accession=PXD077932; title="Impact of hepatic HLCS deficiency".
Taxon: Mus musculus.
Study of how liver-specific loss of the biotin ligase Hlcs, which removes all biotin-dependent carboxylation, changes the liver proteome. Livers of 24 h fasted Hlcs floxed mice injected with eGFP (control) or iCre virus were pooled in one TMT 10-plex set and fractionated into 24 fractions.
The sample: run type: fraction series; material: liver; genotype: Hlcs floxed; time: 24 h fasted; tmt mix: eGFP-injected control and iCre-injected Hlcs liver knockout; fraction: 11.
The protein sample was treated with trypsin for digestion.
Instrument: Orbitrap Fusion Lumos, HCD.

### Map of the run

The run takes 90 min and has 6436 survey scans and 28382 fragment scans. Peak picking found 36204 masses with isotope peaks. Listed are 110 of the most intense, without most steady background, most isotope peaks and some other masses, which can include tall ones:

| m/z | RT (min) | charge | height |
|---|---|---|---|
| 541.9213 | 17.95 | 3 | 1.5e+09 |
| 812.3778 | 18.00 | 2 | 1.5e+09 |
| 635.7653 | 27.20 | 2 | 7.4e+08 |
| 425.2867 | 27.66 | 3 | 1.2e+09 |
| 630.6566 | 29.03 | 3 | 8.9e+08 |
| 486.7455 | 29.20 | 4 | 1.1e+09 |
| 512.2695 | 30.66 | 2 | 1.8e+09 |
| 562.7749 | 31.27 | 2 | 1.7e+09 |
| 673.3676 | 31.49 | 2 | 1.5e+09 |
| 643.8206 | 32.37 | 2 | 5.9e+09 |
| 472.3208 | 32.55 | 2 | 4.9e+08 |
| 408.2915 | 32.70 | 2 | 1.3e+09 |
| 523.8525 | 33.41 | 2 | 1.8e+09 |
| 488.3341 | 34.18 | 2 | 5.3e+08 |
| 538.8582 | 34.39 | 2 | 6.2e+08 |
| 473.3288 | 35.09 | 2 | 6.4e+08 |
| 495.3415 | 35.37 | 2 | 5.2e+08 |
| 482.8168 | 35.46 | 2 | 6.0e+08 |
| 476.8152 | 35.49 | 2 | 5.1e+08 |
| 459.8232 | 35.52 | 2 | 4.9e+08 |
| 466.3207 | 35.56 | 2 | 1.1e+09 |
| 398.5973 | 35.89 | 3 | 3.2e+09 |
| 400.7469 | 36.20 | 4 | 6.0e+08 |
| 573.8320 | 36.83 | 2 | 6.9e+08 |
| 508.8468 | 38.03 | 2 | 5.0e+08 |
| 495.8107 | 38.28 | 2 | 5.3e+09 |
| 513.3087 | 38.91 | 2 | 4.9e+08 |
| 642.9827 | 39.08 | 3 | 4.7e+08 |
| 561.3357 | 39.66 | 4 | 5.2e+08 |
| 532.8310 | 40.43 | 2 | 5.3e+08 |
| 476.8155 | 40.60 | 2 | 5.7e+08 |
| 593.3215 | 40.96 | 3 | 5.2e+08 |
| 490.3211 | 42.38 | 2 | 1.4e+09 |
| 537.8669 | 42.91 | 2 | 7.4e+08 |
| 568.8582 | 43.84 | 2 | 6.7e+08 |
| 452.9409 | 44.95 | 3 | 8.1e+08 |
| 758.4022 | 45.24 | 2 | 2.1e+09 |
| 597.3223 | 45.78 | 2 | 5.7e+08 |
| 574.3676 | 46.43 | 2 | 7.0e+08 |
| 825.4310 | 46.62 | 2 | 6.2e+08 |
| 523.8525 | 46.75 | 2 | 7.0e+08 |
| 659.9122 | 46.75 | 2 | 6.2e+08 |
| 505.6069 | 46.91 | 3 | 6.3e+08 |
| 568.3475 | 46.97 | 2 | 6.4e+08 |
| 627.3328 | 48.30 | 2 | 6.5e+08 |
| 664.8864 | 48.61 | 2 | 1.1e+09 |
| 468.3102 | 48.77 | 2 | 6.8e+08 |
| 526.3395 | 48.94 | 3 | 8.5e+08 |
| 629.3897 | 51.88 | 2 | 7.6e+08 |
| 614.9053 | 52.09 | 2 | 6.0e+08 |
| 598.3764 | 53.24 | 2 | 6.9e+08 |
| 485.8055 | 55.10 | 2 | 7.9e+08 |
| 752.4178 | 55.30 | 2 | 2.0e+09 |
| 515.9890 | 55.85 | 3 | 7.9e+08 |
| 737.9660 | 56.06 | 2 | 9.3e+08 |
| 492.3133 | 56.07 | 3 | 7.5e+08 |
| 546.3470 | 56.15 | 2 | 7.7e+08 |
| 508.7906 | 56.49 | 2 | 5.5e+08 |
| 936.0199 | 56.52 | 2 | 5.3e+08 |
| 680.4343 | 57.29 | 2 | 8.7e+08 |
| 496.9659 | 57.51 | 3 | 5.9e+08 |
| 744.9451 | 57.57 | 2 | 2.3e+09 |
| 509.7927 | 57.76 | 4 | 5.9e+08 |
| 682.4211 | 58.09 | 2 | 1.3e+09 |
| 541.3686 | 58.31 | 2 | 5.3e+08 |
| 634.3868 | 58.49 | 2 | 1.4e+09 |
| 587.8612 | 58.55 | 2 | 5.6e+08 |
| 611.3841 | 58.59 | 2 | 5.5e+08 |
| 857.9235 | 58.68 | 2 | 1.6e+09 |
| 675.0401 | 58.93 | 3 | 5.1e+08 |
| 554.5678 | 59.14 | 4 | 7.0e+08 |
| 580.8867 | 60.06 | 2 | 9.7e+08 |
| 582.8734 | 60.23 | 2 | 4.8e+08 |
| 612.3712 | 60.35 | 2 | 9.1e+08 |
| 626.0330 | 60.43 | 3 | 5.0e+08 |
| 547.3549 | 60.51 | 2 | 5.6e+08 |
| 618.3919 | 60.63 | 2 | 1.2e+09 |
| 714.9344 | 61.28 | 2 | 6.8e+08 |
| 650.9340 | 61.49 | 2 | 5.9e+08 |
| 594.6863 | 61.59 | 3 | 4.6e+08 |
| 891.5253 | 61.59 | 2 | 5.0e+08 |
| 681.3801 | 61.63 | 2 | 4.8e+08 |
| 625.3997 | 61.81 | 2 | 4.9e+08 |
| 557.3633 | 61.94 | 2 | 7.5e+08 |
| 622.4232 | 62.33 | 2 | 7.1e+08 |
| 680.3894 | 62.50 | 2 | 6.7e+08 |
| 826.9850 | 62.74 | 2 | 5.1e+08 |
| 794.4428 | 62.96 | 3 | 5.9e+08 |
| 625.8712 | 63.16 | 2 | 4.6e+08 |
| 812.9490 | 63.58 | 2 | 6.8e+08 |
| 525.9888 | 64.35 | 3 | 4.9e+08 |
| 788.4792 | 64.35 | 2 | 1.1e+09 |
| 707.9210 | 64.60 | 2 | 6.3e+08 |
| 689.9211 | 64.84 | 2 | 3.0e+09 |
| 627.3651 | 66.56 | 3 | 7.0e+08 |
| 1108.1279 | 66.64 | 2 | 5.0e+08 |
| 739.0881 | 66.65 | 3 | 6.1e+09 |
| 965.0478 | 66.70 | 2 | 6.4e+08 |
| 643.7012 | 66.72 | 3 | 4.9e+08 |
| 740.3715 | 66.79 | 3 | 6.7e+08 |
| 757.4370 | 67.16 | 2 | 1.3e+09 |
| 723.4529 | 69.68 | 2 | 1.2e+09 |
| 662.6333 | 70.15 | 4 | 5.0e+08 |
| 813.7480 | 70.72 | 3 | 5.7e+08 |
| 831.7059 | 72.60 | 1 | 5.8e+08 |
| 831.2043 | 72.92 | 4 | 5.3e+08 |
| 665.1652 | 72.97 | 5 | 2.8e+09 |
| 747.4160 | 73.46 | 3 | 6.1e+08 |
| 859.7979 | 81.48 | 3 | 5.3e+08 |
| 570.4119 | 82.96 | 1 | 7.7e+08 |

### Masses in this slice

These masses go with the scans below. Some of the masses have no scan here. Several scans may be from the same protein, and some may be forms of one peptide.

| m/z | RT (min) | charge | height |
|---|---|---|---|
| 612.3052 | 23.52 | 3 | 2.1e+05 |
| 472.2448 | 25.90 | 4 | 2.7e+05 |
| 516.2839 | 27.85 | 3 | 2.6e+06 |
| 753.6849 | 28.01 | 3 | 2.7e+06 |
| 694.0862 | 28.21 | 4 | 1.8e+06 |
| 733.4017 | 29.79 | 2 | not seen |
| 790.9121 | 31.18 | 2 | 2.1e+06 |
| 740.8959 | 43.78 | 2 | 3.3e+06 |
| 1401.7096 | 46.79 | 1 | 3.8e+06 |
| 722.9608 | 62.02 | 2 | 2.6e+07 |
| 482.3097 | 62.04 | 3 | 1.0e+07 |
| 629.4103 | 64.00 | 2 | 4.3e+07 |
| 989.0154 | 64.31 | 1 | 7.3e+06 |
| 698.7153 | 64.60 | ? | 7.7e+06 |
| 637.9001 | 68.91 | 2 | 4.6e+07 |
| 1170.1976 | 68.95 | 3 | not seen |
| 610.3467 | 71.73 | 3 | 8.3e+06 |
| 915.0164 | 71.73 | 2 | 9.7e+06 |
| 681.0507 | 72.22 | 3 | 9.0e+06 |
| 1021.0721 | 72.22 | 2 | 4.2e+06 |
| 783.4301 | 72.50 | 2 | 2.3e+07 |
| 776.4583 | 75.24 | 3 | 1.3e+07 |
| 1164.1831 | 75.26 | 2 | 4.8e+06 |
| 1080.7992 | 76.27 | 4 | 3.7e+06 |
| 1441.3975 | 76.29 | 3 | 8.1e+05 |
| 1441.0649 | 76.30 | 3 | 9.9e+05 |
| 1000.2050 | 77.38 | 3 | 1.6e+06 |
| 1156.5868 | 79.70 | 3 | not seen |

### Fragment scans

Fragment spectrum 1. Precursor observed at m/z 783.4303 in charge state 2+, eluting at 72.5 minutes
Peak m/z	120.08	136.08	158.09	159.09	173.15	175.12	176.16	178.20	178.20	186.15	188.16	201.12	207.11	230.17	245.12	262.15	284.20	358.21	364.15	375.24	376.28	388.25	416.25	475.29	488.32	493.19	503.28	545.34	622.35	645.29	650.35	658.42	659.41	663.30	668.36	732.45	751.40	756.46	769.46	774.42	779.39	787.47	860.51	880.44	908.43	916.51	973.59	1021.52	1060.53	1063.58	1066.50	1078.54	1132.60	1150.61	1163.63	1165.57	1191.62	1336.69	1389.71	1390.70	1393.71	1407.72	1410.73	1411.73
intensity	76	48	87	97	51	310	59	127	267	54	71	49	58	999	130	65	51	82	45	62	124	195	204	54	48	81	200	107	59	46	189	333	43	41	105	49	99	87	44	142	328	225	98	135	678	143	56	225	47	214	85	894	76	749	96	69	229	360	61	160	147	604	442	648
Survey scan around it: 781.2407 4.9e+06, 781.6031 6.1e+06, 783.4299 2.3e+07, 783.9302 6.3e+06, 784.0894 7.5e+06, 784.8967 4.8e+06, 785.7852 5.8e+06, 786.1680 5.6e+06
Peptide call: (tmt)-WSFEELGLLSR (very strong)
Interpreted peaks: 230.17 = intact tag, 1078.54 = b_7, 1150.61 = y_10, 908.43 = b_5, 658.42 = y_6, 779.39 = b_4, 175.12 = y_1, 1191.62 = b_8, 787.47 = y_7, 1021.52 = b_6, 1063.58 = y_9, 416.25 = b_1, 503.28 = b_2, 388.25 = a_1, 650.35 = b_3, 916.51 = y_8, 774.42 = p-H2O++, 880.44 = a_5, 245.12 = y_2-NH3, 545.34 = y_5, 751.40 = a_4, 159.09 = imm. W, 1163.63 = a_8, 158.09 = y_1-NH3, 358.21 = y_3-NH3, 493.19 = int. SFEE, 120.08 = imm. F, 1132.60 = y_10-H2O, 262.15 = y_2, 375.24 = y_3, 622.35 = a_3, 475.29 = a_2, 284.20 = int. LGL, 201.12 = int. LS, 488.32 = y_4, 1060.53 = b_7-H2O, 364.15 = int. SFE, 769.46 = y_7-H2O

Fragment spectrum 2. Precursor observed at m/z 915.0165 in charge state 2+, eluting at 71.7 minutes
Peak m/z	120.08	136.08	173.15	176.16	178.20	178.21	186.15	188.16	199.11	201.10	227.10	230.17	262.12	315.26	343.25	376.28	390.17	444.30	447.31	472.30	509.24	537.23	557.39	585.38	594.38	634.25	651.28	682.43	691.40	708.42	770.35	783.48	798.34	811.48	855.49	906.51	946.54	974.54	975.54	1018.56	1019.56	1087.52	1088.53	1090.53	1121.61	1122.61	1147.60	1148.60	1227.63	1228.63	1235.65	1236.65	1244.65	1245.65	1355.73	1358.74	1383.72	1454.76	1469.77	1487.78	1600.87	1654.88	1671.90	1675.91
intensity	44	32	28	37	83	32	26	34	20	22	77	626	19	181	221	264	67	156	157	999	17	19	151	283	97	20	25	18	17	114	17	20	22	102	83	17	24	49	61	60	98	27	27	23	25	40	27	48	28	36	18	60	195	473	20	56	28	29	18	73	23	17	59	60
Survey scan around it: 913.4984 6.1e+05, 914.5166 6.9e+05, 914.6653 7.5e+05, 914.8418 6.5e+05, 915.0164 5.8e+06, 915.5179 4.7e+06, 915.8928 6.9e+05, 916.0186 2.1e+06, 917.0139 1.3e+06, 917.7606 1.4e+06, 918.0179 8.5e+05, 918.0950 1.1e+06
Peptide call: (tmt)-IEIPEYFNFAK(tmt) (very strong)
Interpreted peaks: 472.30 = b_2, 230.17 = intact tag, 585.38 = b_3, 376.28 = y_1, 343.25 = b_1, 1244.65 = y_8, 315.26 = a_1, 447.31 = y_2, 444.30 = a_2, 557.39 = a_3, 708.42 = y_4, 811.48 = b_5, 594.38 = y_3, 855.49 = y_5, 227.10 = int. PE, 390.17 = int. PEY, 1018.56 = y_6, 974.54 = b_6, 120.08 = imm. F, 1228.63 = y_8-NH3 isotope, 136.08 = imm. Y, 1227.63 = y_8-NH3, 1147.60 = y_7, 651.28 = int. PEYFN, 1121.61 = b_7, 946.54 = a_6, 798.34 = int. PEYFNF, 783.48 = a_5, 199.11 = int. PE-CO, 537.23 = int. PEYF, 262.12 = int. FN, 1235.65 = b_8, 682.43 = b_4, 691.40 = y_4-NH3

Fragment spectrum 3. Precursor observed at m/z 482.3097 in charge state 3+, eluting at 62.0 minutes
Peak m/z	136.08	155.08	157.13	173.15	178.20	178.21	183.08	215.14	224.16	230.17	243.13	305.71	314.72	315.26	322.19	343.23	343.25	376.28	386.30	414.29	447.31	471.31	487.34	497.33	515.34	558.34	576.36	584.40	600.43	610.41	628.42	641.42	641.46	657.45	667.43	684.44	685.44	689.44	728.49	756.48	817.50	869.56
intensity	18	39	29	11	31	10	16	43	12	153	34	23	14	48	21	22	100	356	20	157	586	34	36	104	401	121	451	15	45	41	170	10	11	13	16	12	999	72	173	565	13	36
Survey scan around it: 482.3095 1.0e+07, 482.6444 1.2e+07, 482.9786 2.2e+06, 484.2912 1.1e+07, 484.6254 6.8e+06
Peptide call: (tmt)-LATLGALEAK(tmt) (very strong)
Interpreted peaks: 685.44 = b_5, 447.31 = y_2, 756.48 = b_6, 576.36 = y_3, 515.34 = b_3, 376.28 = y_1, 728.49 = a_6, 628.42 = b_4, 414.29 = b_2, 230.17 = intact tag, 558.34 = y_3-H2O, 497.33 = b_3-H2O, 343.25 = b_1, 689.44 = y_4, 315.26 = a_1, 600.43 = a_4, 215.14 = int. TL, 610.41 = b_4-H2O, 869.56 = b_7, 487.34 = a_3, 243.13 = int. LE, 386.30 = a_2, 667.43 = b_5-H2O, 817.50 = y_6, 657.45 = a_5, 224.16 = y_2++

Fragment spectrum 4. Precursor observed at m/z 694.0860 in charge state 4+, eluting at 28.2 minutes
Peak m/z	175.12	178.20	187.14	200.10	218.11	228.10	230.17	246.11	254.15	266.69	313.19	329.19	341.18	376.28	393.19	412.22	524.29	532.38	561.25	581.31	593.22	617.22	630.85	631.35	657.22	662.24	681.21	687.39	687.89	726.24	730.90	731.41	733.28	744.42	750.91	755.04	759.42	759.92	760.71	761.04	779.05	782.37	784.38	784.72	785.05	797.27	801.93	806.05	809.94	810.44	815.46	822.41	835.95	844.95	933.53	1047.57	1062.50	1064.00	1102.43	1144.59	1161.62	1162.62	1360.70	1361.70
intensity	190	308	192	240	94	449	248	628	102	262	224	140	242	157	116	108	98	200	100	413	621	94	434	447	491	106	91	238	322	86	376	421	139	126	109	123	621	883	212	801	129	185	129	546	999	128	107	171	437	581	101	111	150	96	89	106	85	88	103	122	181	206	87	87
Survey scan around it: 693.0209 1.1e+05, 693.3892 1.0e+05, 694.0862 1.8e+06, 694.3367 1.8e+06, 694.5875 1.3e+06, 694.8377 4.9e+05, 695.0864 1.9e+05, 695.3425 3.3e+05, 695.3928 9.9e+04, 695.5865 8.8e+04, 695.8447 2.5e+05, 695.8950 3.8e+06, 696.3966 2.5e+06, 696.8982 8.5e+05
Peptide call: unknown

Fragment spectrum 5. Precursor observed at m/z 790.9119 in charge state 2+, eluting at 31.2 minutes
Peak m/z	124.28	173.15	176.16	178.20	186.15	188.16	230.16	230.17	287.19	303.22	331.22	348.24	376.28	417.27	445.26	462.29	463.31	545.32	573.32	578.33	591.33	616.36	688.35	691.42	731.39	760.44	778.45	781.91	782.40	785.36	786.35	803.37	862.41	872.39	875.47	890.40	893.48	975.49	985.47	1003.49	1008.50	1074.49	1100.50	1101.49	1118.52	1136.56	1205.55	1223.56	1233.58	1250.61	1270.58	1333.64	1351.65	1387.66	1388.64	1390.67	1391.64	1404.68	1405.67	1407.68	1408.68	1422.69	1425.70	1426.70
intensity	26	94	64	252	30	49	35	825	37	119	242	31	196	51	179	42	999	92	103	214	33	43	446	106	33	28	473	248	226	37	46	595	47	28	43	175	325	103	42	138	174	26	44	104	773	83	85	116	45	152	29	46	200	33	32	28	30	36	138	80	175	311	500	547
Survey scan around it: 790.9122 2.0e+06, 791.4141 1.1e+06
Peptide call: (tmt)-TNQDDSLDSK(tmt) (very strong)
Interpreted peaks: 463.31 = y_2, 230.17 = intact tag, 1118.52 = b_8, 803.37 = b_5, 778.45 = y_5, 688.35 = b_4, 893.48 = y_6, 781.91 = p-H2O++, 331.22 = b_1, 782.40 = p-NH3++, 578.33 = y_3, 376.28 = y_1, 445.26 = b_2, 890.40 = b_6, 1008.50 = y_7, 1250.61 = y_9, 1003.49 = b_7, 303.22 = a_1, 691.42 = y_4, 1101.49 = b_8-NH3, 573.32 = b_3, 975.49 = a_7, 545.32 = a_3, 1205.55 = b_9, 1136.56 = y_8, 417.27 = a_2, 862.41 = a_6, 786.35 = b_5-NH3, 1233.58 = y_9-NH3, 1100.50 = b_8-H2O, 875.47 = y_6-H2O, 985.47 = b_7-H2O, 785.36 = b_5-H2O, 760.44 = y_5-H2O, 872.39 = b_6-H2O

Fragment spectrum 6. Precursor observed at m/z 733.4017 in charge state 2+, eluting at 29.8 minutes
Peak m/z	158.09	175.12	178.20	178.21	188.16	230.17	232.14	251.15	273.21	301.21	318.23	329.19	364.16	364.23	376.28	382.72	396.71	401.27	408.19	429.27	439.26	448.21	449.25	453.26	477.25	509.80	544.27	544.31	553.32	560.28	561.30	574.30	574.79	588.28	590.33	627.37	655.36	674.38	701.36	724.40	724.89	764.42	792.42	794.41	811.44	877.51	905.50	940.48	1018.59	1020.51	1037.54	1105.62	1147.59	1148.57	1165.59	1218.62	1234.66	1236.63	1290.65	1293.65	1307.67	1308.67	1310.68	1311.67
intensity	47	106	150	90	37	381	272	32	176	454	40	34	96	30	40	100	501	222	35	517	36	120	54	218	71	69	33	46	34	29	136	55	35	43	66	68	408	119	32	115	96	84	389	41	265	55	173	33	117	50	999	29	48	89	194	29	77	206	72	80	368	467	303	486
Peptide call: (tmt)-AQPEHIISEGR (very strong)
Interpreted peaks: 1037.54 = y_9, 429.27 = b_2, 396.71 = b_5++, 301.21 = b_1, 655.36 = b_4, 792.42 = b_5, 230.17 = intact tag, 232.14 = y_2, 811.44 = y_7, 401.27 = a_2, 453.26 = b_6++, 1165.59 = y_10, 273.21 = a_1, 905.50 = b_6, 561.30 = y_5, 448.21 = y_4, 674.38 = y_6, 1018.59 = b_7, 724.40 = p-H2O++, 175.12 = y_1, 724.89 = p-NH3++, 364.16 = int. PEH, 1148.57 = y_10-NH3, 764.42 = a_5, 1234.66 = b_9, 477.25 = int. PEHI, 509.80 = b_7++, 627.37 = a_4, 590.33 = int. PEHII, 574.30 = y_10-H2O++, 877.51 = a_6, 1020.51 = y_9-NH3, 1147.59 = y_10-H2O, 158.09 = y_1-NH3, 544.31 = b_8-H2O++, 794.41 = y_7-NH3, 574.79 = y_10-NH3++, 553.32 = b_8++, 544.27 = y_5-NH3, 940.48 = y_8, 251.15 = int. HI, 364.23 = int. HII, 1105.62 = b_8

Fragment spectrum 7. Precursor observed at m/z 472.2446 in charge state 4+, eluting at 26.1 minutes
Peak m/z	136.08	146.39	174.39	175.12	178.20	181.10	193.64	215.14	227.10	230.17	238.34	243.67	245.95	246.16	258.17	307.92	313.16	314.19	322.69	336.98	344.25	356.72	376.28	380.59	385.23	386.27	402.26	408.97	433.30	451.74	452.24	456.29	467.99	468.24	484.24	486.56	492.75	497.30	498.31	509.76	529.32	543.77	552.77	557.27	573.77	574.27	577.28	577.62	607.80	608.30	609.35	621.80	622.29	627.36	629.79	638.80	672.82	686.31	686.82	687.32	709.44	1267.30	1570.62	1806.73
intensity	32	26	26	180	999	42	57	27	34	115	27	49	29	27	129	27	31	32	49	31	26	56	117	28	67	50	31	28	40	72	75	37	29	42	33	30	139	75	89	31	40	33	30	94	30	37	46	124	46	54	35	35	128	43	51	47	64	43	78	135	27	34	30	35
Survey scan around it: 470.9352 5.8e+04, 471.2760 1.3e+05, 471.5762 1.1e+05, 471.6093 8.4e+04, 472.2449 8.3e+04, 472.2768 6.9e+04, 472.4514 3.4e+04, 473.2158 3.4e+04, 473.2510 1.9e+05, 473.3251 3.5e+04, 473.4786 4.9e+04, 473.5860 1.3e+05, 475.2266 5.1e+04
Peptide call: (tmt)-RQPEEDEEELARR (very strong)
Interpreted peaks: 175.12 = y_1, 492.75 = b_6++, 258.17 = y_4++, 230.17 = intact tag, 557.27 = b_7++, 498.31 = y_4-NH3, 686.82 = y_11++, 452.24 = y_7++ isotope, 497.30 = b_2-NH3, 451.74 = y_7++, 385.23 = y_3-NH3, 193.64 = b_1++, 386.27 = b_1, 322.69 = y_5++, 686.31 = b_9++, 627.36 = y_5-NH3, 468.24 = p-NH3++++ isotope, 574.27 = y_9++ isotope, 621.80 = b_8++, 484.24 = b_6-NH3++, 314.19 = y_2-NH3, 402.26 = y_3, 573.77 = y_9++, 467.99 = p-NH3++++

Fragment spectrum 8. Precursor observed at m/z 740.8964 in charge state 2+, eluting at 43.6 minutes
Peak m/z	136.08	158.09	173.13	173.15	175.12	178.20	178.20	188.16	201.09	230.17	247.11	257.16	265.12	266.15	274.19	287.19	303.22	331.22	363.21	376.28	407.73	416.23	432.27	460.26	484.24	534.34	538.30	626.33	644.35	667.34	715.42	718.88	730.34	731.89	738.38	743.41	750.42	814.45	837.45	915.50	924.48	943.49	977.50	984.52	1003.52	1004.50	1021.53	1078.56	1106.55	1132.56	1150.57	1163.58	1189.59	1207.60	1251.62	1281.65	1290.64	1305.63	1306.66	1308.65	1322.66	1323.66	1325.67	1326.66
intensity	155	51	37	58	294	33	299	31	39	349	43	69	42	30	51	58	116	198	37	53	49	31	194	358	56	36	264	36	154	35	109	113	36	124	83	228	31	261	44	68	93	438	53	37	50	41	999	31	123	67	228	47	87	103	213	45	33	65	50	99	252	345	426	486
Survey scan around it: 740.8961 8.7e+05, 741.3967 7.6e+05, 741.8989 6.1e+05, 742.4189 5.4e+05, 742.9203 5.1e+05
Peptide call: (tmt)-TEPSVAEYTVR (very strong)
Interpreted peaks: 1021.53 = y_9, 943.49 = b_7, 460.26 = b_2, 230.17 = intact tag, 175.12 = y_1, 538.30 = y_4, 814.45 = b_6, 743.41 = b_5, 1150.57 = y_10, 331.22 = b_1, 432.27 = a_2, 136.08 = imm. Y, 644.35 = b_4, 731.89 = p-H2O++, 1106.55 = b_8, 303.22 = a_1, 715.42 = a_5, 1207.60 = b_9, 924.48 = y_8, 1189.59 = b_9-H2O, 738.38 = y_6, 257.16 = y_2-NH3, 915.50 = a_7, 1132.56 = y_10-H2O, 484.24 = int. PSVAE, 158.09 = y_1-NH3, 274.19 = y_2, 1003.52 = y_9-H2O, 837.45 = y_7, 247.11 = int. YT-H2O, 265.12 = int. YT, 1004.50 = y_9-NH3, 201.09 = int. AE, 626.33 = b_4-H2O, 667.34 = y_5, 1078.56 = a_8

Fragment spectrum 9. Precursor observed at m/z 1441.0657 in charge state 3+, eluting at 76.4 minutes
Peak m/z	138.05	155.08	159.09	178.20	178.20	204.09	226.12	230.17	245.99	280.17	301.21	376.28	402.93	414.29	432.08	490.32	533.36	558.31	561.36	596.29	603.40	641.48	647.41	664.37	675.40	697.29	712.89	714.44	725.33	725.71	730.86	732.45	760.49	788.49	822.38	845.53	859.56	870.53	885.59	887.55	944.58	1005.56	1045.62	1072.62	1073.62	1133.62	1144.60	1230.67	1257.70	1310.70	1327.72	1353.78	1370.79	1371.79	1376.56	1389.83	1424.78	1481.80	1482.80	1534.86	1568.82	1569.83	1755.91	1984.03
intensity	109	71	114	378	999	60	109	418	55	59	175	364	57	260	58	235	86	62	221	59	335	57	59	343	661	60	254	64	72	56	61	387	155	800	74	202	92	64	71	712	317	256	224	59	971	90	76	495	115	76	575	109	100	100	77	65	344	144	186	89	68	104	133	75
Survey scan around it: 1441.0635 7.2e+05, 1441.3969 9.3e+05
Peptide call: (tmt)-ALFNLVGEPSLYC(cam)TSNDGEIGVWSGPPPQC(cam)IELNK(tmt) isolated at M+1 (very strong)
Interpreted peaks: 1073.62 = b_8, 788.49 = b_5, 887.55 = b_6, 675.40 = b_4, 1327.72 = y_9, 1230.67 = y_8, 230.17 = intact tag, 732.45 = y_4, 376.28 = y_1, 1424.78 = y_10, 664.37 = y_9++, 603.40 = y_3, 944.58 = b_7, 414.29 = b_2, 1005.56 = y_6, 712.89 = y_10++, 490.32 = y_2, 1045.62 = a_8, 561.36 = b_3, 845.53 = y_5, 1482.80 = y_11 isotope, 301.21 = b_1, 760.49 = a_5, 1481.80 = y_11, 1257.70 = b_10, 159.09 = imm. W, 226.12 = int. PQ, 1371.79 = b_11 isotope, 1370.79 = b_11, 859.56 = a_6, 1133.62 = y_7, 533.36 = a_3, 1310.70 = y_9-NH3, 725.33 = int. PPQC(cam)IE, 155.08 = int. GP, 714.44 = y_4-H2O, 870.53 = b_6-NH3, 558.31 = y_7-H2O++, 647.41 = a_4, 596.29 = int. PPQC(cam)I

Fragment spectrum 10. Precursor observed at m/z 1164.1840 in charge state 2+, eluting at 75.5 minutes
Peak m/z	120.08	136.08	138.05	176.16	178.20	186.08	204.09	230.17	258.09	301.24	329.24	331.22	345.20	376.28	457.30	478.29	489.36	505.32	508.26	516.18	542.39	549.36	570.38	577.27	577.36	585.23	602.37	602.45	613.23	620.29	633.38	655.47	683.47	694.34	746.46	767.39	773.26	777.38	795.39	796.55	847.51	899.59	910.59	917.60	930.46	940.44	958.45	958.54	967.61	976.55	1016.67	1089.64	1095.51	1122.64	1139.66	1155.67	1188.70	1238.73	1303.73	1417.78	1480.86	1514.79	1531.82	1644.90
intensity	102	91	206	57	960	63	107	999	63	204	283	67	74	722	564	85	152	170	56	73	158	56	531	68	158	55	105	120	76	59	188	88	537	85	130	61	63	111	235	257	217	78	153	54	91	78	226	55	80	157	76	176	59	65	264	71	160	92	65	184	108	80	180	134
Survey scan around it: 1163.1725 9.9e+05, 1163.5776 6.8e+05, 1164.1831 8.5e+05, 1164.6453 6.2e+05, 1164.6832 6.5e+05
Peptide call: (tmt)-VQLLLNGGDVLETLQEK(tmt) (very strong)
Interpreted peaks: 230.17 = intact tag, 376.28 = y_1, 457.30 = b_2, 683.47 = b_4, 570.38 = b_3, 329.24 = b_1, 1139.66 = b_9, 796.55 = b_5, 847.51 = y_5, 301.24 = a_1, 633.38 = y_3, 1417.78 = y_11, 1531.82 = y_12, 1089.64 = y_7, 505.32 = y_2, 1188.70 = y_8, 542.39 = a_3, 976.55 = y_6, 910.59 = b_6, 1644.90 = y_13, 746.46 = y_4, 1480.86 = b_12, 1238.73 = b_10, 655.47 = a_4, 967.61 = b_7, 1514.79 = y_12-NH3, 1155.67 = p-NH3++, 1122.64 = b_9-NH3, 1303.73 = y_9, 958.54 = y_6-H2O

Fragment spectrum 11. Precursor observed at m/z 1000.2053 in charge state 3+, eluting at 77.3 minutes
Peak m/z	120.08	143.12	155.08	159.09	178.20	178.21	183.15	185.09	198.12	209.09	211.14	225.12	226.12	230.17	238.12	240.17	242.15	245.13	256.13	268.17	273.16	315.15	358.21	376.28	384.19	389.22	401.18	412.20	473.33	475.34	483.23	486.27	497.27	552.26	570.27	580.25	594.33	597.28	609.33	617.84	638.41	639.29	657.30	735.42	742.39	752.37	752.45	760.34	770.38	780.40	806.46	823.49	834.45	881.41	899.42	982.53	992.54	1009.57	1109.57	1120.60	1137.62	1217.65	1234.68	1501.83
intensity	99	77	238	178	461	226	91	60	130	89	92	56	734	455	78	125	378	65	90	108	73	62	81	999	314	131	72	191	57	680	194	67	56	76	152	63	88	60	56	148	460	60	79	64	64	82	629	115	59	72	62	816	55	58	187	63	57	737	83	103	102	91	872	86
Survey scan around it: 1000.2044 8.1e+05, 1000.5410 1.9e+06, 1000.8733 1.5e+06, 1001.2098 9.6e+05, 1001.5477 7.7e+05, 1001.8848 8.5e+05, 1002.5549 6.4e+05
Peptide call: LQFPLPSAQWSLEPGIPQWANYVK(tmt) (very strong)
Interpreted peaks: 376.28 = y_1, 1234.68 = y_8, 823.49 = y_5, 1009.57 = y_6, 226.12 = int. PQ, 475.34 = y_2, 752.45 = y_4, 638.41 = y_3, 230.17 = intact tag, 242.15 = b_2, 384.19 = int. PSAQ, 155.08 = int. PG, 483.23 = int. PQWA, 412.20 = int. PQW, 159.09 = imm. W, 570.27 = int. PSAQW, 617.84 = y_8++, 389.22 = b_3, 198.12 = int. PQ-CO, 760.34 = int. PQWANY, 268.17 = int. PGI, 1120.60 = y_7-NH3, 1137.62 = y_7, 120.08 = imm. F, 211.14 = int. PL, 183.15 = int. PL-CO, 1217.65 = y_8-NH3, 256.13 = int. PSA, 594.33 = int. PLPSAQ, 1501.83 = y_11, 358.21 = int. FPL, 657.30 = int. PSAQWS, 238.12 = int. PSA-H2O, 486.27 = b_4, 245.13 = int. FP, 735.42 = y_4-NH3, 982.53 = b_9, 315.15 = int. QW, 806.46 = y_5-NH3, 185.09 = int. PS, 597.28 = int. PQWAN, 992.54 = y_6-NH3, 225.12 = b_2-NH3, 609.33 = y_8-NH3++

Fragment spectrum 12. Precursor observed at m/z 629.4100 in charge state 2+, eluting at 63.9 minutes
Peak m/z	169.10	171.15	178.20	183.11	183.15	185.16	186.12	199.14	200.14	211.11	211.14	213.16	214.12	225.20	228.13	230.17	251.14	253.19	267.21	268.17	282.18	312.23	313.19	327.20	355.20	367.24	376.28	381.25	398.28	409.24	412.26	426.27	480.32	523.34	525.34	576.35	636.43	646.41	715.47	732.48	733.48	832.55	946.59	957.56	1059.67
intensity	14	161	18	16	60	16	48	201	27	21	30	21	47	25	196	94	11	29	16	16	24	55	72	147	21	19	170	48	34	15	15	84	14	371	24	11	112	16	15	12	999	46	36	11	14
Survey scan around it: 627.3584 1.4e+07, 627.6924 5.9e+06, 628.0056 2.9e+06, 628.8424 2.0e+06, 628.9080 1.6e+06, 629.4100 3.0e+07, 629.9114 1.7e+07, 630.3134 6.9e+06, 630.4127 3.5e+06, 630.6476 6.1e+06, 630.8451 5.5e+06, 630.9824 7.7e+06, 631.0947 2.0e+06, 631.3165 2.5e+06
Peptide call: VVINVPIFK(tmt) (very strong)
Interpreted peaks: 733.48 = y_4, 523.34 = y_2, 199.14 = b_2, 228.13 = int. IN, 376.28 = y_1, 171.15 = a_2, 327.20 = int. VIN, 636.43 = y_3, 230.17 = intact tag, 426.27 = b_4, 183.15 = int. PI-CO, 312.23 = b_3, 186.12 = int. NV-CO, 214.12 = int. NV, 832.55 = y_5, 946.59 = y_6, 398.28 = a_4, 211.14 = int. PI, 200.14 = int. IN-CO, 525.34 = b_5, 213.16 = int. VI, 367.24 = y_4++, 185.16 = int. VI-CO, 715.47 = y_4-H2O, 409.24 = b_4-NH3, 1059.67 = y_7

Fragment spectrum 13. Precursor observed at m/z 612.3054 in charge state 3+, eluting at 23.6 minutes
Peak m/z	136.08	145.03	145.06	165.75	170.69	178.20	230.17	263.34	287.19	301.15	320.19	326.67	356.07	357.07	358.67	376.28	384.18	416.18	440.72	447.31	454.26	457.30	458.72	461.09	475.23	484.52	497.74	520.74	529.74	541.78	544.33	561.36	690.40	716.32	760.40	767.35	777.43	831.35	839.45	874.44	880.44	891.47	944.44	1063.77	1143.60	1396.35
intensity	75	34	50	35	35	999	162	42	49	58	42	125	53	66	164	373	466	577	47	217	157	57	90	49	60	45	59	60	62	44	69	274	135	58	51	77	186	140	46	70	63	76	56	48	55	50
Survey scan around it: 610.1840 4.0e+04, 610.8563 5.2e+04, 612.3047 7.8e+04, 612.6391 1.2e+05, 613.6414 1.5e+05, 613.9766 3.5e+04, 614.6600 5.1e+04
Peptide call: (tmt)-SHM(ox)DDLNSENAK(tmt) (very strong)
Interpreted peaks: 416.18 = b_5++, 376.28 = y_1, 561.36 = y_3, 447.31 = y_2, 777.43 = y_5, 358.67 = b_4++, 230.17 = intact tag, 454.26 = b_2, 831.35 = b_5, 690.40 = y_4, 767.35 = b_5-CH4SO, 891.47 = y_6, 874.44 = y_6-NH3, 544.33 = y_3-NH3, 880.44 = b_6-CH4SO, 529.74 = b_7++, 520.74 = b_7-H2O++, 301.15 = b_3++, 716.32 = b_4, 944.44 = b_6, 760.40 = y_5-NH3

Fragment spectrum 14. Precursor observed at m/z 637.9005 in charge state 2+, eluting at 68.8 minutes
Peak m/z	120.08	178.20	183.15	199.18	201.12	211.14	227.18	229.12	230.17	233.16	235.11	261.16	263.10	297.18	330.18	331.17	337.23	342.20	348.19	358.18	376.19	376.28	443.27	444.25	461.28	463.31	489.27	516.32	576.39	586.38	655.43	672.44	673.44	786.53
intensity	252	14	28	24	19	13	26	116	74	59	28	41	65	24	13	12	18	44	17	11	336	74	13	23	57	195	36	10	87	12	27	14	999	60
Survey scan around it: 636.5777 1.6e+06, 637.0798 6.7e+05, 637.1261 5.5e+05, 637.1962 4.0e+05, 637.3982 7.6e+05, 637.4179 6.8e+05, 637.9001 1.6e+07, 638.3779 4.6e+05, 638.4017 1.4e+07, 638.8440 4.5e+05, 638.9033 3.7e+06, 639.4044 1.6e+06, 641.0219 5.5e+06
Peptide call: LDFLIPLSK(tmt) (very strong)
Interpreted peaks: 673.44 = y_4, 376.19 = b_3, 120.08 = imm. F, 463.31 = y_2, 229.12 = b_2, 576.39 = y_3, 376.28 = y_1, 230.17 = intact tag, 263.10 = int. DF, 786.53 = y_5, 233.16 = int. FL-CO, 461.28 = a_4, 261.16 = int. FL, 489.27 = b_4, 183.15 = int. IP-CO, 235.11 = int. DF-CO, 655.43 = y_4-H2O, 227.18 = int. LI, 199.18 = int. LI-CO, 201.12 = a_2, 337.23 = y_4++, 348.19 = a_3, 211.14 = int. IP, 358.18 = b_3-H2O

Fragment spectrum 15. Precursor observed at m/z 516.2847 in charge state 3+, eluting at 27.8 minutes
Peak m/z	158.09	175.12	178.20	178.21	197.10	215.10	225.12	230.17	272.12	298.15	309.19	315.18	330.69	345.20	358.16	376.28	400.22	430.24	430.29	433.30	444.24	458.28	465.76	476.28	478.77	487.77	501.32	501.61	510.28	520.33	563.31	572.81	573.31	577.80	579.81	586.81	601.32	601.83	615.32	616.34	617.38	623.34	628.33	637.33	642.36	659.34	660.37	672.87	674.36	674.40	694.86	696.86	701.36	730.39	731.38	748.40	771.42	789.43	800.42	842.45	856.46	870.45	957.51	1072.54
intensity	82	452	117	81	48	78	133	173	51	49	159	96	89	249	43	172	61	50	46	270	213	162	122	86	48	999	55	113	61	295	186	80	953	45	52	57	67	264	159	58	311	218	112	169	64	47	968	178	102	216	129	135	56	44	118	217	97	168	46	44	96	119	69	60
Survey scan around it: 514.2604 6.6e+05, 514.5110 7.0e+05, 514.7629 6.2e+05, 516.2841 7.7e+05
Peptide call: (tmt)-DLDTGRPSTTVR (very strong)
Interpreted peaks: 487.77 = y_9++, 660.37 = y_6, 573.31 = b_3, 175.12 = y_1, 601.83 = y_11++, 345.20 = b_1, 444.24 = b_6++, 563.31 = y_5, 230.17 = intact tag, 637.33 = b_10++, 458.28 = b_2, 870.45 = b_6-NH3, 731.38 = b_5, 628.33 = b_10-H2O++, 674.36 = b_4, 315.18 = int. TGR, 856.46 = y_8-NH3, 330.69 = y_6++, 476.28 = y_4, 158.09 = y_1-NH3, 957.51 = y_9-NH3, 642.36 = y_6-H2O, 510.28 = p-H2O+++, 400.22 = y_7-NH3++, 1072.54 = y_10-NH3, 586.81 = b_9++, 478.77 = y_9-H2O++, 430.29 = a_2, 577.80 = b_9-H2O++

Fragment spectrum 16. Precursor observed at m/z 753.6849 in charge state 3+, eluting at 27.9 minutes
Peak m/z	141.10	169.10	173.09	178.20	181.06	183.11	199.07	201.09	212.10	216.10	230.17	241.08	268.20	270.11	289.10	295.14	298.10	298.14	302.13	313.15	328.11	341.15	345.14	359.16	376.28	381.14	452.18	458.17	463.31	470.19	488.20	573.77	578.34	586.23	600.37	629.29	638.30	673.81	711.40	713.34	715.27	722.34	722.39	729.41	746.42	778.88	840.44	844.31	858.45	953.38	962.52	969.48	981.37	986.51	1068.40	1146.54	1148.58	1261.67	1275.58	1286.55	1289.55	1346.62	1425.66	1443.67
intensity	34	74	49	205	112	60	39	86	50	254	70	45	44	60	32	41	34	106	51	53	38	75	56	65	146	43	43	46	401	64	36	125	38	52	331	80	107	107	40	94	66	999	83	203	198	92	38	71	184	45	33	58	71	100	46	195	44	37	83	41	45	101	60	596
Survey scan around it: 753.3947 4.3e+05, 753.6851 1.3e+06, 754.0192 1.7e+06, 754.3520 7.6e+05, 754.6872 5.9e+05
Peptide call: SQEGTAEIPAEC(cam)QEEHSK(tmt) (very strong)
Interpreted peaks: 722.34 = y_10++, 1443.67 = y_10, 463.31 = y_2, 600.37 = y_3, 216.10 = b_2, 729.41 = y_4, 1146.54 = y_7, 858.45 = y_5, 376.28 = y_1, 573.77 = y_7++, 673.81 = y_9++, 638.30 = y_8++, 298.14 = int. PAE, 1346.62 = y_9, 986.51 = y_6, 713.34 = y_10-H2O++, 778.88 = y_11++, 201.09 = int. AE, 1275.58 = y_8, 629.29 = y_8-H2O++, 169.10 = int. PA, 230.17 = intact tag, 715.27 = int. PAEC(cam)QE, 359.16 = int. EGTA, 1425.66 = y_10-H2O, 969.48 = y_6-NH3, 345.14 = b_3, 586.23 = int. PAEC(cam)Q, 302.13 = int. TAE, 173.09 = int. TA, 458.17 = int. PAEC(cam), 711.40 = y_4-H2O, 199.07 = b_2-NH3, 840.44 = y_5-H2O, 328.11 = b_3-NH3, 141.10 = int. PA-CO, 289.10 = int. C(cam)Q

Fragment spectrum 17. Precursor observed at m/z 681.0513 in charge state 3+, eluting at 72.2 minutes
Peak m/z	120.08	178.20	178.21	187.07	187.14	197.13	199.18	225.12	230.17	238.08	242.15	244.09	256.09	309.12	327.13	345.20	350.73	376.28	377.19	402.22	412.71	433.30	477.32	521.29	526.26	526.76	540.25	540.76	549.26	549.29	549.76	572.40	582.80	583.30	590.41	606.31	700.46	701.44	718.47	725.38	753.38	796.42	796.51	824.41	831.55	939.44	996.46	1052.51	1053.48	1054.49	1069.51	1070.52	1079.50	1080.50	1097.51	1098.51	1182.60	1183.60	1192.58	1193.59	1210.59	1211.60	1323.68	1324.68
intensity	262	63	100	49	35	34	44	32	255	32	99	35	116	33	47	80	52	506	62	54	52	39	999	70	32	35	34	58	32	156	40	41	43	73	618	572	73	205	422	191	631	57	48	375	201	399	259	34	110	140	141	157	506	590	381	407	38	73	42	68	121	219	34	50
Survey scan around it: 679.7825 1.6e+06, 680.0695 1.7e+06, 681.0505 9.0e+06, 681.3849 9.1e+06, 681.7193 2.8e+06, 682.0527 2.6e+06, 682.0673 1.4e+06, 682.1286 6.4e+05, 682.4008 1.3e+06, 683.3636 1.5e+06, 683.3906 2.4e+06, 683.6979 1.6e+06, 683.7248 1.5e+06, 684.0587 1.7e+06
Peptide call: (tmt)-DGFGFADGTLLQLTK(tmt) (very strong)
Interpreted peaks: 477.32 = y_2, 753.38 = b_5, 590.41 = y_3, 1080.50 = b_9-H2O isotope, 606.31 = b_4, 376.28 = y_1, 1079.50 = b_9-H2O, 718.47 = y_4, 1098.51 = b_9 isotope, 939.44 = b_7, 1097.51 = b_9, 824.41 = b_6, 120.08 = imm. F, 996.46 = b_8, 230.17 = intact tag, 701.44 = y_4-NH3, 831.55 = y_5, 725.38 = a_5, 1070.52 = a_9 isotope, 549.29 = b_3, 1069.51 = a_9, 1210.59 = b_10, 242.15 = int. LQ, 345.20 = b_1, 700.46 = y_4-H2O, 521.29 = a_3, 796.42 = a_6, 402.22 = b_2, 350.73 = y_4-H2O++, 1324.68 = b_11 isotope, 187.07 = int. AD, 1192.58 = b_10-H2O, 572.40 = y_3-H2O, 1182.60 = a_10, 244.09 = int. ADG, 1323.68 = b_11

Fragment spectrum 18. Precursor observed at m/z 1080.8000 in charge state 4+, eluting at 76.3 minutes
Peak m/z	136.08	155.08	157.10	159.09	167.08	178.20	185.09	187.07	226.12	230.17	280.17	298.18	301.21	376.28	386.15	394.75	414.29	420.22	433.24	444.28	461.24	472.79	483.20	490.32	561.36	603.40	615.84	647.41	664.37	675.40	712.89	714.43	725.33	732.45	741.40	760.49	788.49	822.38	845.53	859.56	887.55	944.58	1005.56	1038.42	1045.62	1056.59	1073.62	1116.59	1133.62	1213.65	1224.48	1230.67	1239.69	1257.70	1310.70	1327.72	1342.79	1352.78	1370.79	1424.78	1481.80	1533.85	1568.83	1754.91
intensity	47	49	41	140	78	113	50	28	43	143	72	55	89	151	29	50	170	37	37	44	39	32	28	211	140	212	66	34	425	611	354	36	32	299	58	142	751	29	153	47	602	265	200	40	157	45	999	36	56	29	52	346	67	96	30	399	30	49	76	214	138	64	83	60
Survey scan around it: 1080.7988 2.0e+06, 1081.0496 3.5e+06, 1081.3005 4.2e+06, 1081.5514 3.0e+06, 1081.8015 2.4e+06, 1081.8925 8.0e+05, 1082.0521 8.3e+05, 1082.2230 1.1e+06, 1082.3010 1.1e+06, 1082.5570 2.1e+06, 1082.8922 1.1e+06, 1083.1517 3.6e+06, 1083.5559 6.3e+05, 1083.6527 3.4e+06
Peptide call: (tmt)-ALFNLVGEPSLYC(cam)TSNDGEIGVWSGPPPQC(cam)IELNK(tmt) (very strong)
Interpreted peaks: 1073.62 = b_8, 788.49 = b_5, 675.40 = b_4, 887.55 = b_6, 664.37 = y_9++, 1327.72 = y_9, 712.89 = y_10++, 1230.67 = y_8, 732.45 = y_4, 944.58 = b_7, 1424.78 = y_10, 603.40 = y_3, 490.32 = y_2, 1005.56 = y_6, 414.29 = b_2, 1045.62 = a_8, 845.53 = y_5, 376.28 = y_1, 230.17 = intact tag, 760.49 = a_5, 159.09 = imm. W, 561.36 = b_3, 1481.80 = y_11, 1257.70 = b_10, 301.21 = b_1, 1568.83 = y_12, 167.08 = int. PS-H2O, 1370.79 = b_11, 280.17 = int. PSL-H2O, 1239.69 = b_10-H2O, 615.84 = y_8++, 1533.85 = b_12, 1754.91 = y_13, 741.40 = y_11++, 1133.62 = y_7, 298.18 = int. PSL, 185.09 = int. PS, 1352.78 = b_11-H2O, 155.08 = int. GP, 136.08 = imm. Y, 859.56 = a_6, 1056.59 = b_8-NH3, 226.12 = int. PQ, 157.10 = int. VG, 461.24 = int. PSLY, 420.22 = int. PPPQ, 1116.59 = y_7-NH3, 714.43 = y_4-H2O, 647.41 = a_4, 725.33 = int. PPQC(cam)IE, 1310.70 = y_9-NH3, 1342.79 = a_11, 1213.65 = y_8-NH3, 386.15 = int. PQC(cam), 483.20 = int. PPQC(cam), 187.07 = int. GE

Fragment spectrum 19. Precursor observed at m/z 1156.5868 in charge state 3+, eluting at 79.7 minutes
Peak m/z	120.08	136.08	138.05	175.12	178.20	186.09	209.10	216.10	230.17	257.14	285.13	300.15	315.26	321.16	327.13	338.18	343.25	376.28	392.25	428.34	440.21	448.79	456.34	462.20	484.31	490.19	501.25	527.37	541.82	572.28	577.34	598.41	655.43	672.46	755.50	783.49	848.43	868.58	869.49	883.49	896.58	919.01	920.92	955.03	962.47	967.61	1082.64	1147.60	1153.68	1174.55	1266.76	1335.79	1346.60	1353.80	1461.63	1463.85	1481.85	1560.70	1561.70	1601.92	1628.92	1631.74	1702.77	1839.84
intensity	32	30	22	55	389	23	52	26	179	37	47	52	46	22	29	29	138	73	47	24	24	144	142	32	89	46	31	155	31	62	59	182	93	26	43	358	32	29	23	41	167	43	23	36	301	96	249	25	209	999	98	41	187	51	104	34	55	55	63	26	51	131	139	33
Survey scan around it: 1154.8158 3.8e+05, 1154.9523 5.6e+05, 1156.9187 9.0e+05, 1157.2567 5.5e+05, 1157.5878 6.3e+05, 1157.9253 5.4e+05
Peptide call: (tmt)-LLAAGQLADALSQFHAAVDGDPDNYIAYYR (very strong)
Interpreted peaks: 1174.55 = y_9, 783.49 = b_6, 962.47 = y_7, 1082.64 = b_9, 1153.68 = b_10, 1346.60 = y_11, 598.41 = b_4, 230.17 = intact tag, 896.58 = b_7, 527.37 = b_3, 456.34 = b_2, 1702.77 = y_15, 343.25 = b_1, 1631.74 = y_14, 1461.63 = y_12, 1266.76 = b_11, 967.61 = b_8, 655.43 = b_5, 1561.70 = y_13 isotope, 572.28 = y_4, 1560.70 = y_13, 175.12 = y_1, 1481.85 = b_13, 209.10 = int. HA, 300.15 = int. LAD, 1628.92 = b_14, 1353.80 = b_12, 285.13 = int. FH, 315.26 = a_1, 490.19 = int. PDNY, 919.01 = b_16++, 755.50 = a_6, 1335.79 = b_12-H2O, 883.49 = b_15++, 257.14 = int. FH-CO, 1463.85 = b_13-H2O, 1839.84 = y_16, 848.43 = y_6, 120.08 = imm. F, 501.25 = y_3, 136.08 = imm. Y, 868.58 = a_7, 327.13 = int. PDN, 338.18 = y_2, 216.10 = int. SQ, 1147.60 = b_21++, 428.34 = a_2, 186.09 = int. GQ, 321.16 = y_2-NH3

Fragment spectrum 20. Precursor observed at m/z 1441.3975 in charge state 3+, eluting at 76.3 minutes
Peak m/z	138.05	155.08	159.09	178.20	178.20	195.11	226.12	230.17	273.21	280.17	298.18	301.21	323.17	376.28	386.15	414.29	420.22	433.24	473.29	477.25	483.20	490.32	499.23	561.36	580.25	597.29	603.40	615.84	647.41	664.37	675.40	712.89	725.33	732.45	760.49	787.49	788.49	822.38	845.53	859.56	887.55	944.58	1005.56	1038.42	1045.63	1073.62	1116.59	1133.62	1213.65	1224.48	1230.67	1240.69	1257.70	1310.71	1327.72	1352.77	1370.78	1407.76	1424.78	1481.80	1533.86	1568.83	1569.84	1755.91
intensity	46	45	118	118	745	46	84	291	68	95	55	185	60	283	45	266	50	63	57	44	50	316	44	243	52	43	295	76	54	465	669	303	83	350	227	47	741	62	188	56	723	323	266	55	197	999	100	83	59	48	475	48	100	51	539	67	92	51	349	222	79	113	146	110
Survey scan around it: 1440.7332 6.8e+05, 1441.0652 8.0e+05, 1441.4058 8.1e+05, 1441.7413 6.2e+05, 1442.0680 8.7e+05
Peptide call: (tmt)-ALFNLVGEPSLYC(cam)TSNDGEIGVWSGPPPQC(cam)IELNK(tmt) isolated at M+2 (very strong)
Interpreted peaks: 1073.62 = b_8, 788.49 = b_5, 887.55 = b_6, 675.40 = b_4, 1327.72 = y_9, 1230.67 = y_8, 664.37 = y_9++, 732.45 = y_4, 1424.78 = y_10, 944.58 = b_7, 490.32 = y_2, 712.89 = y_10++, 603.40 = y_3, 230.17 = intact tag, 376.28 = y_1, 1005.56 = y_6, 414.29 = b_2, 561.36 = b_3, 760.49 = a_5, 1481.80 = y_11, 1045.63 = a_8, 845.53 = y_5, 301.21 = b_1, 1569.84 = y_12 isotope, 159.09 = imm. W, 1568.83 = y_12, 1116.59 = y_7-NH3, 1257.70 = b_10, 280.17 = int. PSL-H2O, 1370.78 = b_11, 226.12 = int. PQ, 725.33 = int. PPQC(cam)IE, 1133.62 = y_7, 1533.86 = b_12, 615.84 = y_8++, 273.21 = a_1, 1352.77 = b_11-H2O, 323.17 = int. PPQ, 1213.65 = y_8-NH3, 473.29 = y_2-NH3, 859.56 = a_6, 298.18 = int. PSL, 647.41 = a_4, 580.25 = int. PPPQC(cam), 1407.76 = y_10-NH3, 1310.71 = y_9-NH3, 483.20 = int. PPQC(cam), 420.22 = int. PPPQ, 195.11 = int. PP, 155.08 = int. GP, 386.15 = int. PQC(cam), 499.23 = int. PQC(cam)I

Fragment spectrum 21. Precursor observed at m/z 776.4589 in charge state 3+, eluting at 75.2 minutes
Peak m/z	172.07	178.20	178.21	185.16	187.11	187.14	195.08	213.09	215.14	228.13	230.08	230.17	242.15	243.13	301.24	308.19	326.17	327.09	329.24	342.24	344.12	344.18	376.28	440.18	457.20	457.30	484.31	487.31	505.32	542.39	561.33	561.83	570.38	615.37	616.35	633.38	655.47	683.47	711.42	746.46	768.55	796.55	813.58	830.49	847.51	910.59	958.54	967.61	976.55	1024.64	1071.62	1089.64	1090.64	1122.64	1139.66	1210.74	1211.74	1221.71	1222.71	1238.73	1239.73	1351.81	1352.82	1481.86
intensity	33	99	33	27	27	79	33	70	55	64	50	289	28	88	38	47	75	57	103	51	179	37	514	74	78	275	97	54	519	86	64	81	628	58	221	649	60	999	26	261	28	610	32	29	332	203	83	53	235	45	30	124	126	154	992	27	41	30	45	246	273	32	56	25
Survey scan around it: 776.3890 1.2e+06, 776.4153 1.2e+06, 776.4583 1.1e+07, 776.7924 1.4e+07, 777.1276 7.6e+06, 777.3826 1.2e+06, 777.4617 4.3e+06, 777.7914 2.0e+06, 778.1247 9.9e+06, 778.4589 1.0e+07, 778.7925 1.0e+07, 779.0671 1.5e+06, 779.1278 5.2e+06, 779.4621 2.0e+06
The same neutral mass as scan 10, in a different charge state and at about the same time. Recurring here: that scan's b_10, y_1, y_2, y_3, y_4, y_5, y_6 and y_7.
Peptide call: (tmt)-VQLLLNGGDVLETLQEK(tmt) (very strong)
Interpreted peaks: 683.47 = b_4, 1139.66 = b_9, 633.38 = y_3, 570.38 = b_3, 796.55 = b_5, 505.32 = y_2, 376.28 = y_1, 847.51 = y_5, 230.17 = intact tag, 457.30 = b_2, 1239.73 = b_10 isotope, 746.46 = y_4, 1238.73 = b_10, 976.55 = y_6, 616.35 = y_3-NH3, 910.59 = b_6, 344.12 = int. NGGD, 1122.64 = b_9-NH3, 1090.64 = y_7 isotope, 1089.64 = y_7, 329.24 = b_1, 243.13 = int. LE, 542.39 = a_3, 958.54 = y_6-H2O, 187.14 = int. TL-CO, 326.17 = int. LET-H2O, 228.13 = int. LN, 655.47 = a_4, 615.37 = y_3-H2O, 215.14 = int. TL, 487.31 = y_2-H2O, 967.61 = b_7, 230.08 = int. GGD, 308.19 = y_3-H2O++, 1024.64 = b_8, 301.24 = a_1, 344.18 = int. LET, 172.07 = int. NG, 1351.81 = b_11, 1221.71 = b_10-NH3, 1071.62 = y_7-H2O, 830.49 = y_5-NH3, 242.15 = int. QL, 768.55 = a_5, 1210.74 = a_10

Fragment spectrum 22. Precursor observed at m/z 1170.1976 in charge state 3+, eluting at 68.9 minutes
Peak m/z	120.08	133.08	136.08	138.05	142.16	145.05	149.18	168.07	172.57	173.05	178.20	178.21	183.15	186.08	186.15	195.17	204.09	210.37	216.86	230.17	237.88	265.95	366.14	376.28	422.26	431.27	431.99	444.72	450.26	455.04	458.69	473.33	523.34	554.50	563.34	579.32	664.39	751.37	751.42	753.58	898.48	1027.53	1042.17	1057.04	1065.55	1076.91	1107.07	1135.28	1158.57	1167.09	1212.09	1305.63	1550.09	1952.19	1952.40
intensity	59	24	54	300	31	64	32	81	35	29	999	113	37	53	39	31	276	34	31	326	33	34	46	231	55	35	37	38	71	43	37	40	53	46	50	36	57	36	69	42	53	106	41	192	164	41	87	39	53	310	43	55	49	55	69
Peptide call: (tmt)-GYLTSFEMFN(HexNAc2Hex6)STFK(tmt) (strong)
Interpreted peaks: 230.17 = intact tag, 1167.09 = Y1++, 138.05 = HexNAc fragment oxonium, 204.09 = HexNAc oxonium, 376.28 = y_1, 1065.55 = Y0++, 1027.53 = b_7, 168.07 = HexNAc-2H2O oxonium, 450.26 = b_2, 751.42 = b_5, 120.08 = imm. F, 664.39 = b_4, 422.26 = a_2, 1305.63 = b_9, 136.08 = imm. Y, 523.34 = y_2, 186.08 = HexNAc-H2O oxonium, 898.48 = b_6, 1158.57 = b_8, 563.34 = b_3, 366.14 = HexHexNAc oxonium

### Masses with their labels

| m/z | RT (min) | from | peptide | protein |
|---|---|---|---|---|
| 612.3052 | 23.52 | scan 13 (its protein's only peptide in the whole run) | (tmt)-SHM(ox)DDLNSENAK(tmt) | Golgb1 (rests on one peptide) |
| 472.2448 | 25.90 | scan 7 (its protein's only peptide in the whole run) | (tmt)-RQPEEDEEELARR | Ap3d1 (rests on one peptide) |
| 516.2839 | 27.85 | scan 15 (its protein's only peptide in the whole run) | (tmt)-DLDTGRPSTTVR | DSG1 of Homo sapiens, a contaminant (rests on one peptide) |
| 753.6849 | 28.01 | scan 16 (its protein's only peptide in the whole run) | SQEGTAEIPAEC(cam)QEEHSK(tmt) | Tnks1bp1 (rests on one peptide) |
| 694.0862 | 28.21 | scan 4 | unlabelled | - |
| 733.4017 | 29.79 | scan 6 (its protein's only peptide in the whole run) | (tmt)-AQPEHIISEGR | Mpst (rests on one peptide) |
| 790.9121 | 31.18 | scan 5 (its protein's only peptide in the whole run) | (tmt)-TNQDDSLDSK(tmt) | Sel1l (rests on one peptide) |
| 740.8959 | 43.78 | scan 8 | (tmt)-TEPSVAEYTVR | Dnajc3 |
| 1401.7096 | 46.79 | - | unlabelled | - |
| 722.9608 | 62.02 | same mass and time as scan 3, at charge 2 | (tmt)-LATLGALEAK(tmt) | Entpd5 |
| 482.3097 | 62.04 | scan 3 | (tmt)-LATLGALEAK(tmt) | Entpd5 |
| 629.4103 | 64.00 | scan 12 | VVINVPIFK(tmt) | Gclc |
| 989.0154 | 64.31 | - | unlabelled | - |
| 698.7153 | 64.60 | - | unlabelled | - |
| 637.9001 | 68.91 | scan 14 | LDFLIPLSK(tmt) | Gclc |
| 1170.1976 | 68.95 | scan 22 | (tmt)-GYLTSFEMFN(HexNAc2Hex6)STFK(tmt) | Entpd5 |
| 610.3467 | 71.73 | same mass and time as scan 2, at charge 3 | (tmt)-IEIPEYFNFAK(tmt) | Acsm3 |
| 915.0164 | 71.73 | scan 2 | (tmt)-IEIPEYFNFAK(tmt) | Acsm3 |
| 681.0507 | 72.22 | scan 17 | (tmt)-DGFGFADGTLLQLTK(tmt) | Entpd5 |
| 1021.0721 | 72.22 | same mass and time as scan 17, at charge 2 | (tmt)-DGFGFADGTLLQLTK(tmt) | Entpd5 |
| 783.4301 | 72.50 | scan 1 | (tmt)-WSFEELGLLSR | Acsm3 |
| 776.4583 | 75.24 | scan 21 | (tmt)-VQLLLNGGDVLETLQEK(tmt) | Gclc |
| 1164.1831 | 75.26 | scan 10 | (tmt)-VQLLLNGGDVLETLQEK(tmt) | Gclc |
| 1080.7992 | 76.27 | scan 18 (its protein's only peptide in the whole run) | (tmt)-ALFNLVGEPSLYC(cam)TSNDGEIGVWSGPPPQC(cam)IELNK(tmt) | Cr1l (rests on one peptide) |
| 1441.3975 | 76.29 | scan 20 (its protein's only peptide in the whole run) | (tmt)-ALFNLVGEPSLYC(cam)TSNDGEIGVWSGPPPQC(cam)IELNK(tmt) isolated at M+2 | Cr1l (rests on one peptide) |
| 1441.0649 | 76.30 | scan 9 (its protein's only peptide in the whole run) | (tmt)-ALFNLVGEPSLYC(cam)TSNDGEIGVWSGPPPQC(cam)IELNK(tmt) isolated at M+1 | Cr1l (rests on one peptide) |
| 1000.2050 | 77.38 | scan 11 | LQFPLPSAQWSLEPGIPQWANYVK(tmt) | Galk1 |
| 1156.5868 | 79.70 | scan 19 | (tmt)-LLAAGQLADALSQFHAAVDGDPDNYIAYYR | Dnajc3 |

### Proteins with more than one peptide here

- Scans 1 and 2: 2 peptides of Acyl-coenzyme A synthetase ACSM3, mitochondrial (Acsm3, Q3UNX5). These scans cover residues 46-56 and 89-99 of its 580 residues.
- Scans 3, 17 and 22: 3 peptides of Ectonucleoside triphosphate diphosphohydrolase 5 (Entpd5, Q9WUZ9). These scans cover residues 222-235, 251-260 and 388-402 of its 427 residues.
- Scans 8 and 19: 2 peptides of DnaJ homolog subfamily C member 3 (Dnajc3, Q91YW3). These scans cover residues 47-76 and 297-307 of its 504 residues.
- Scans 10, 12, 14 and 21: 3 peptides of Glutamate--cysteine ligase catalytic subunit (Gclc, P97494). These scans cover residues 65-81, 201-209 and 457-465 of its 637 residues.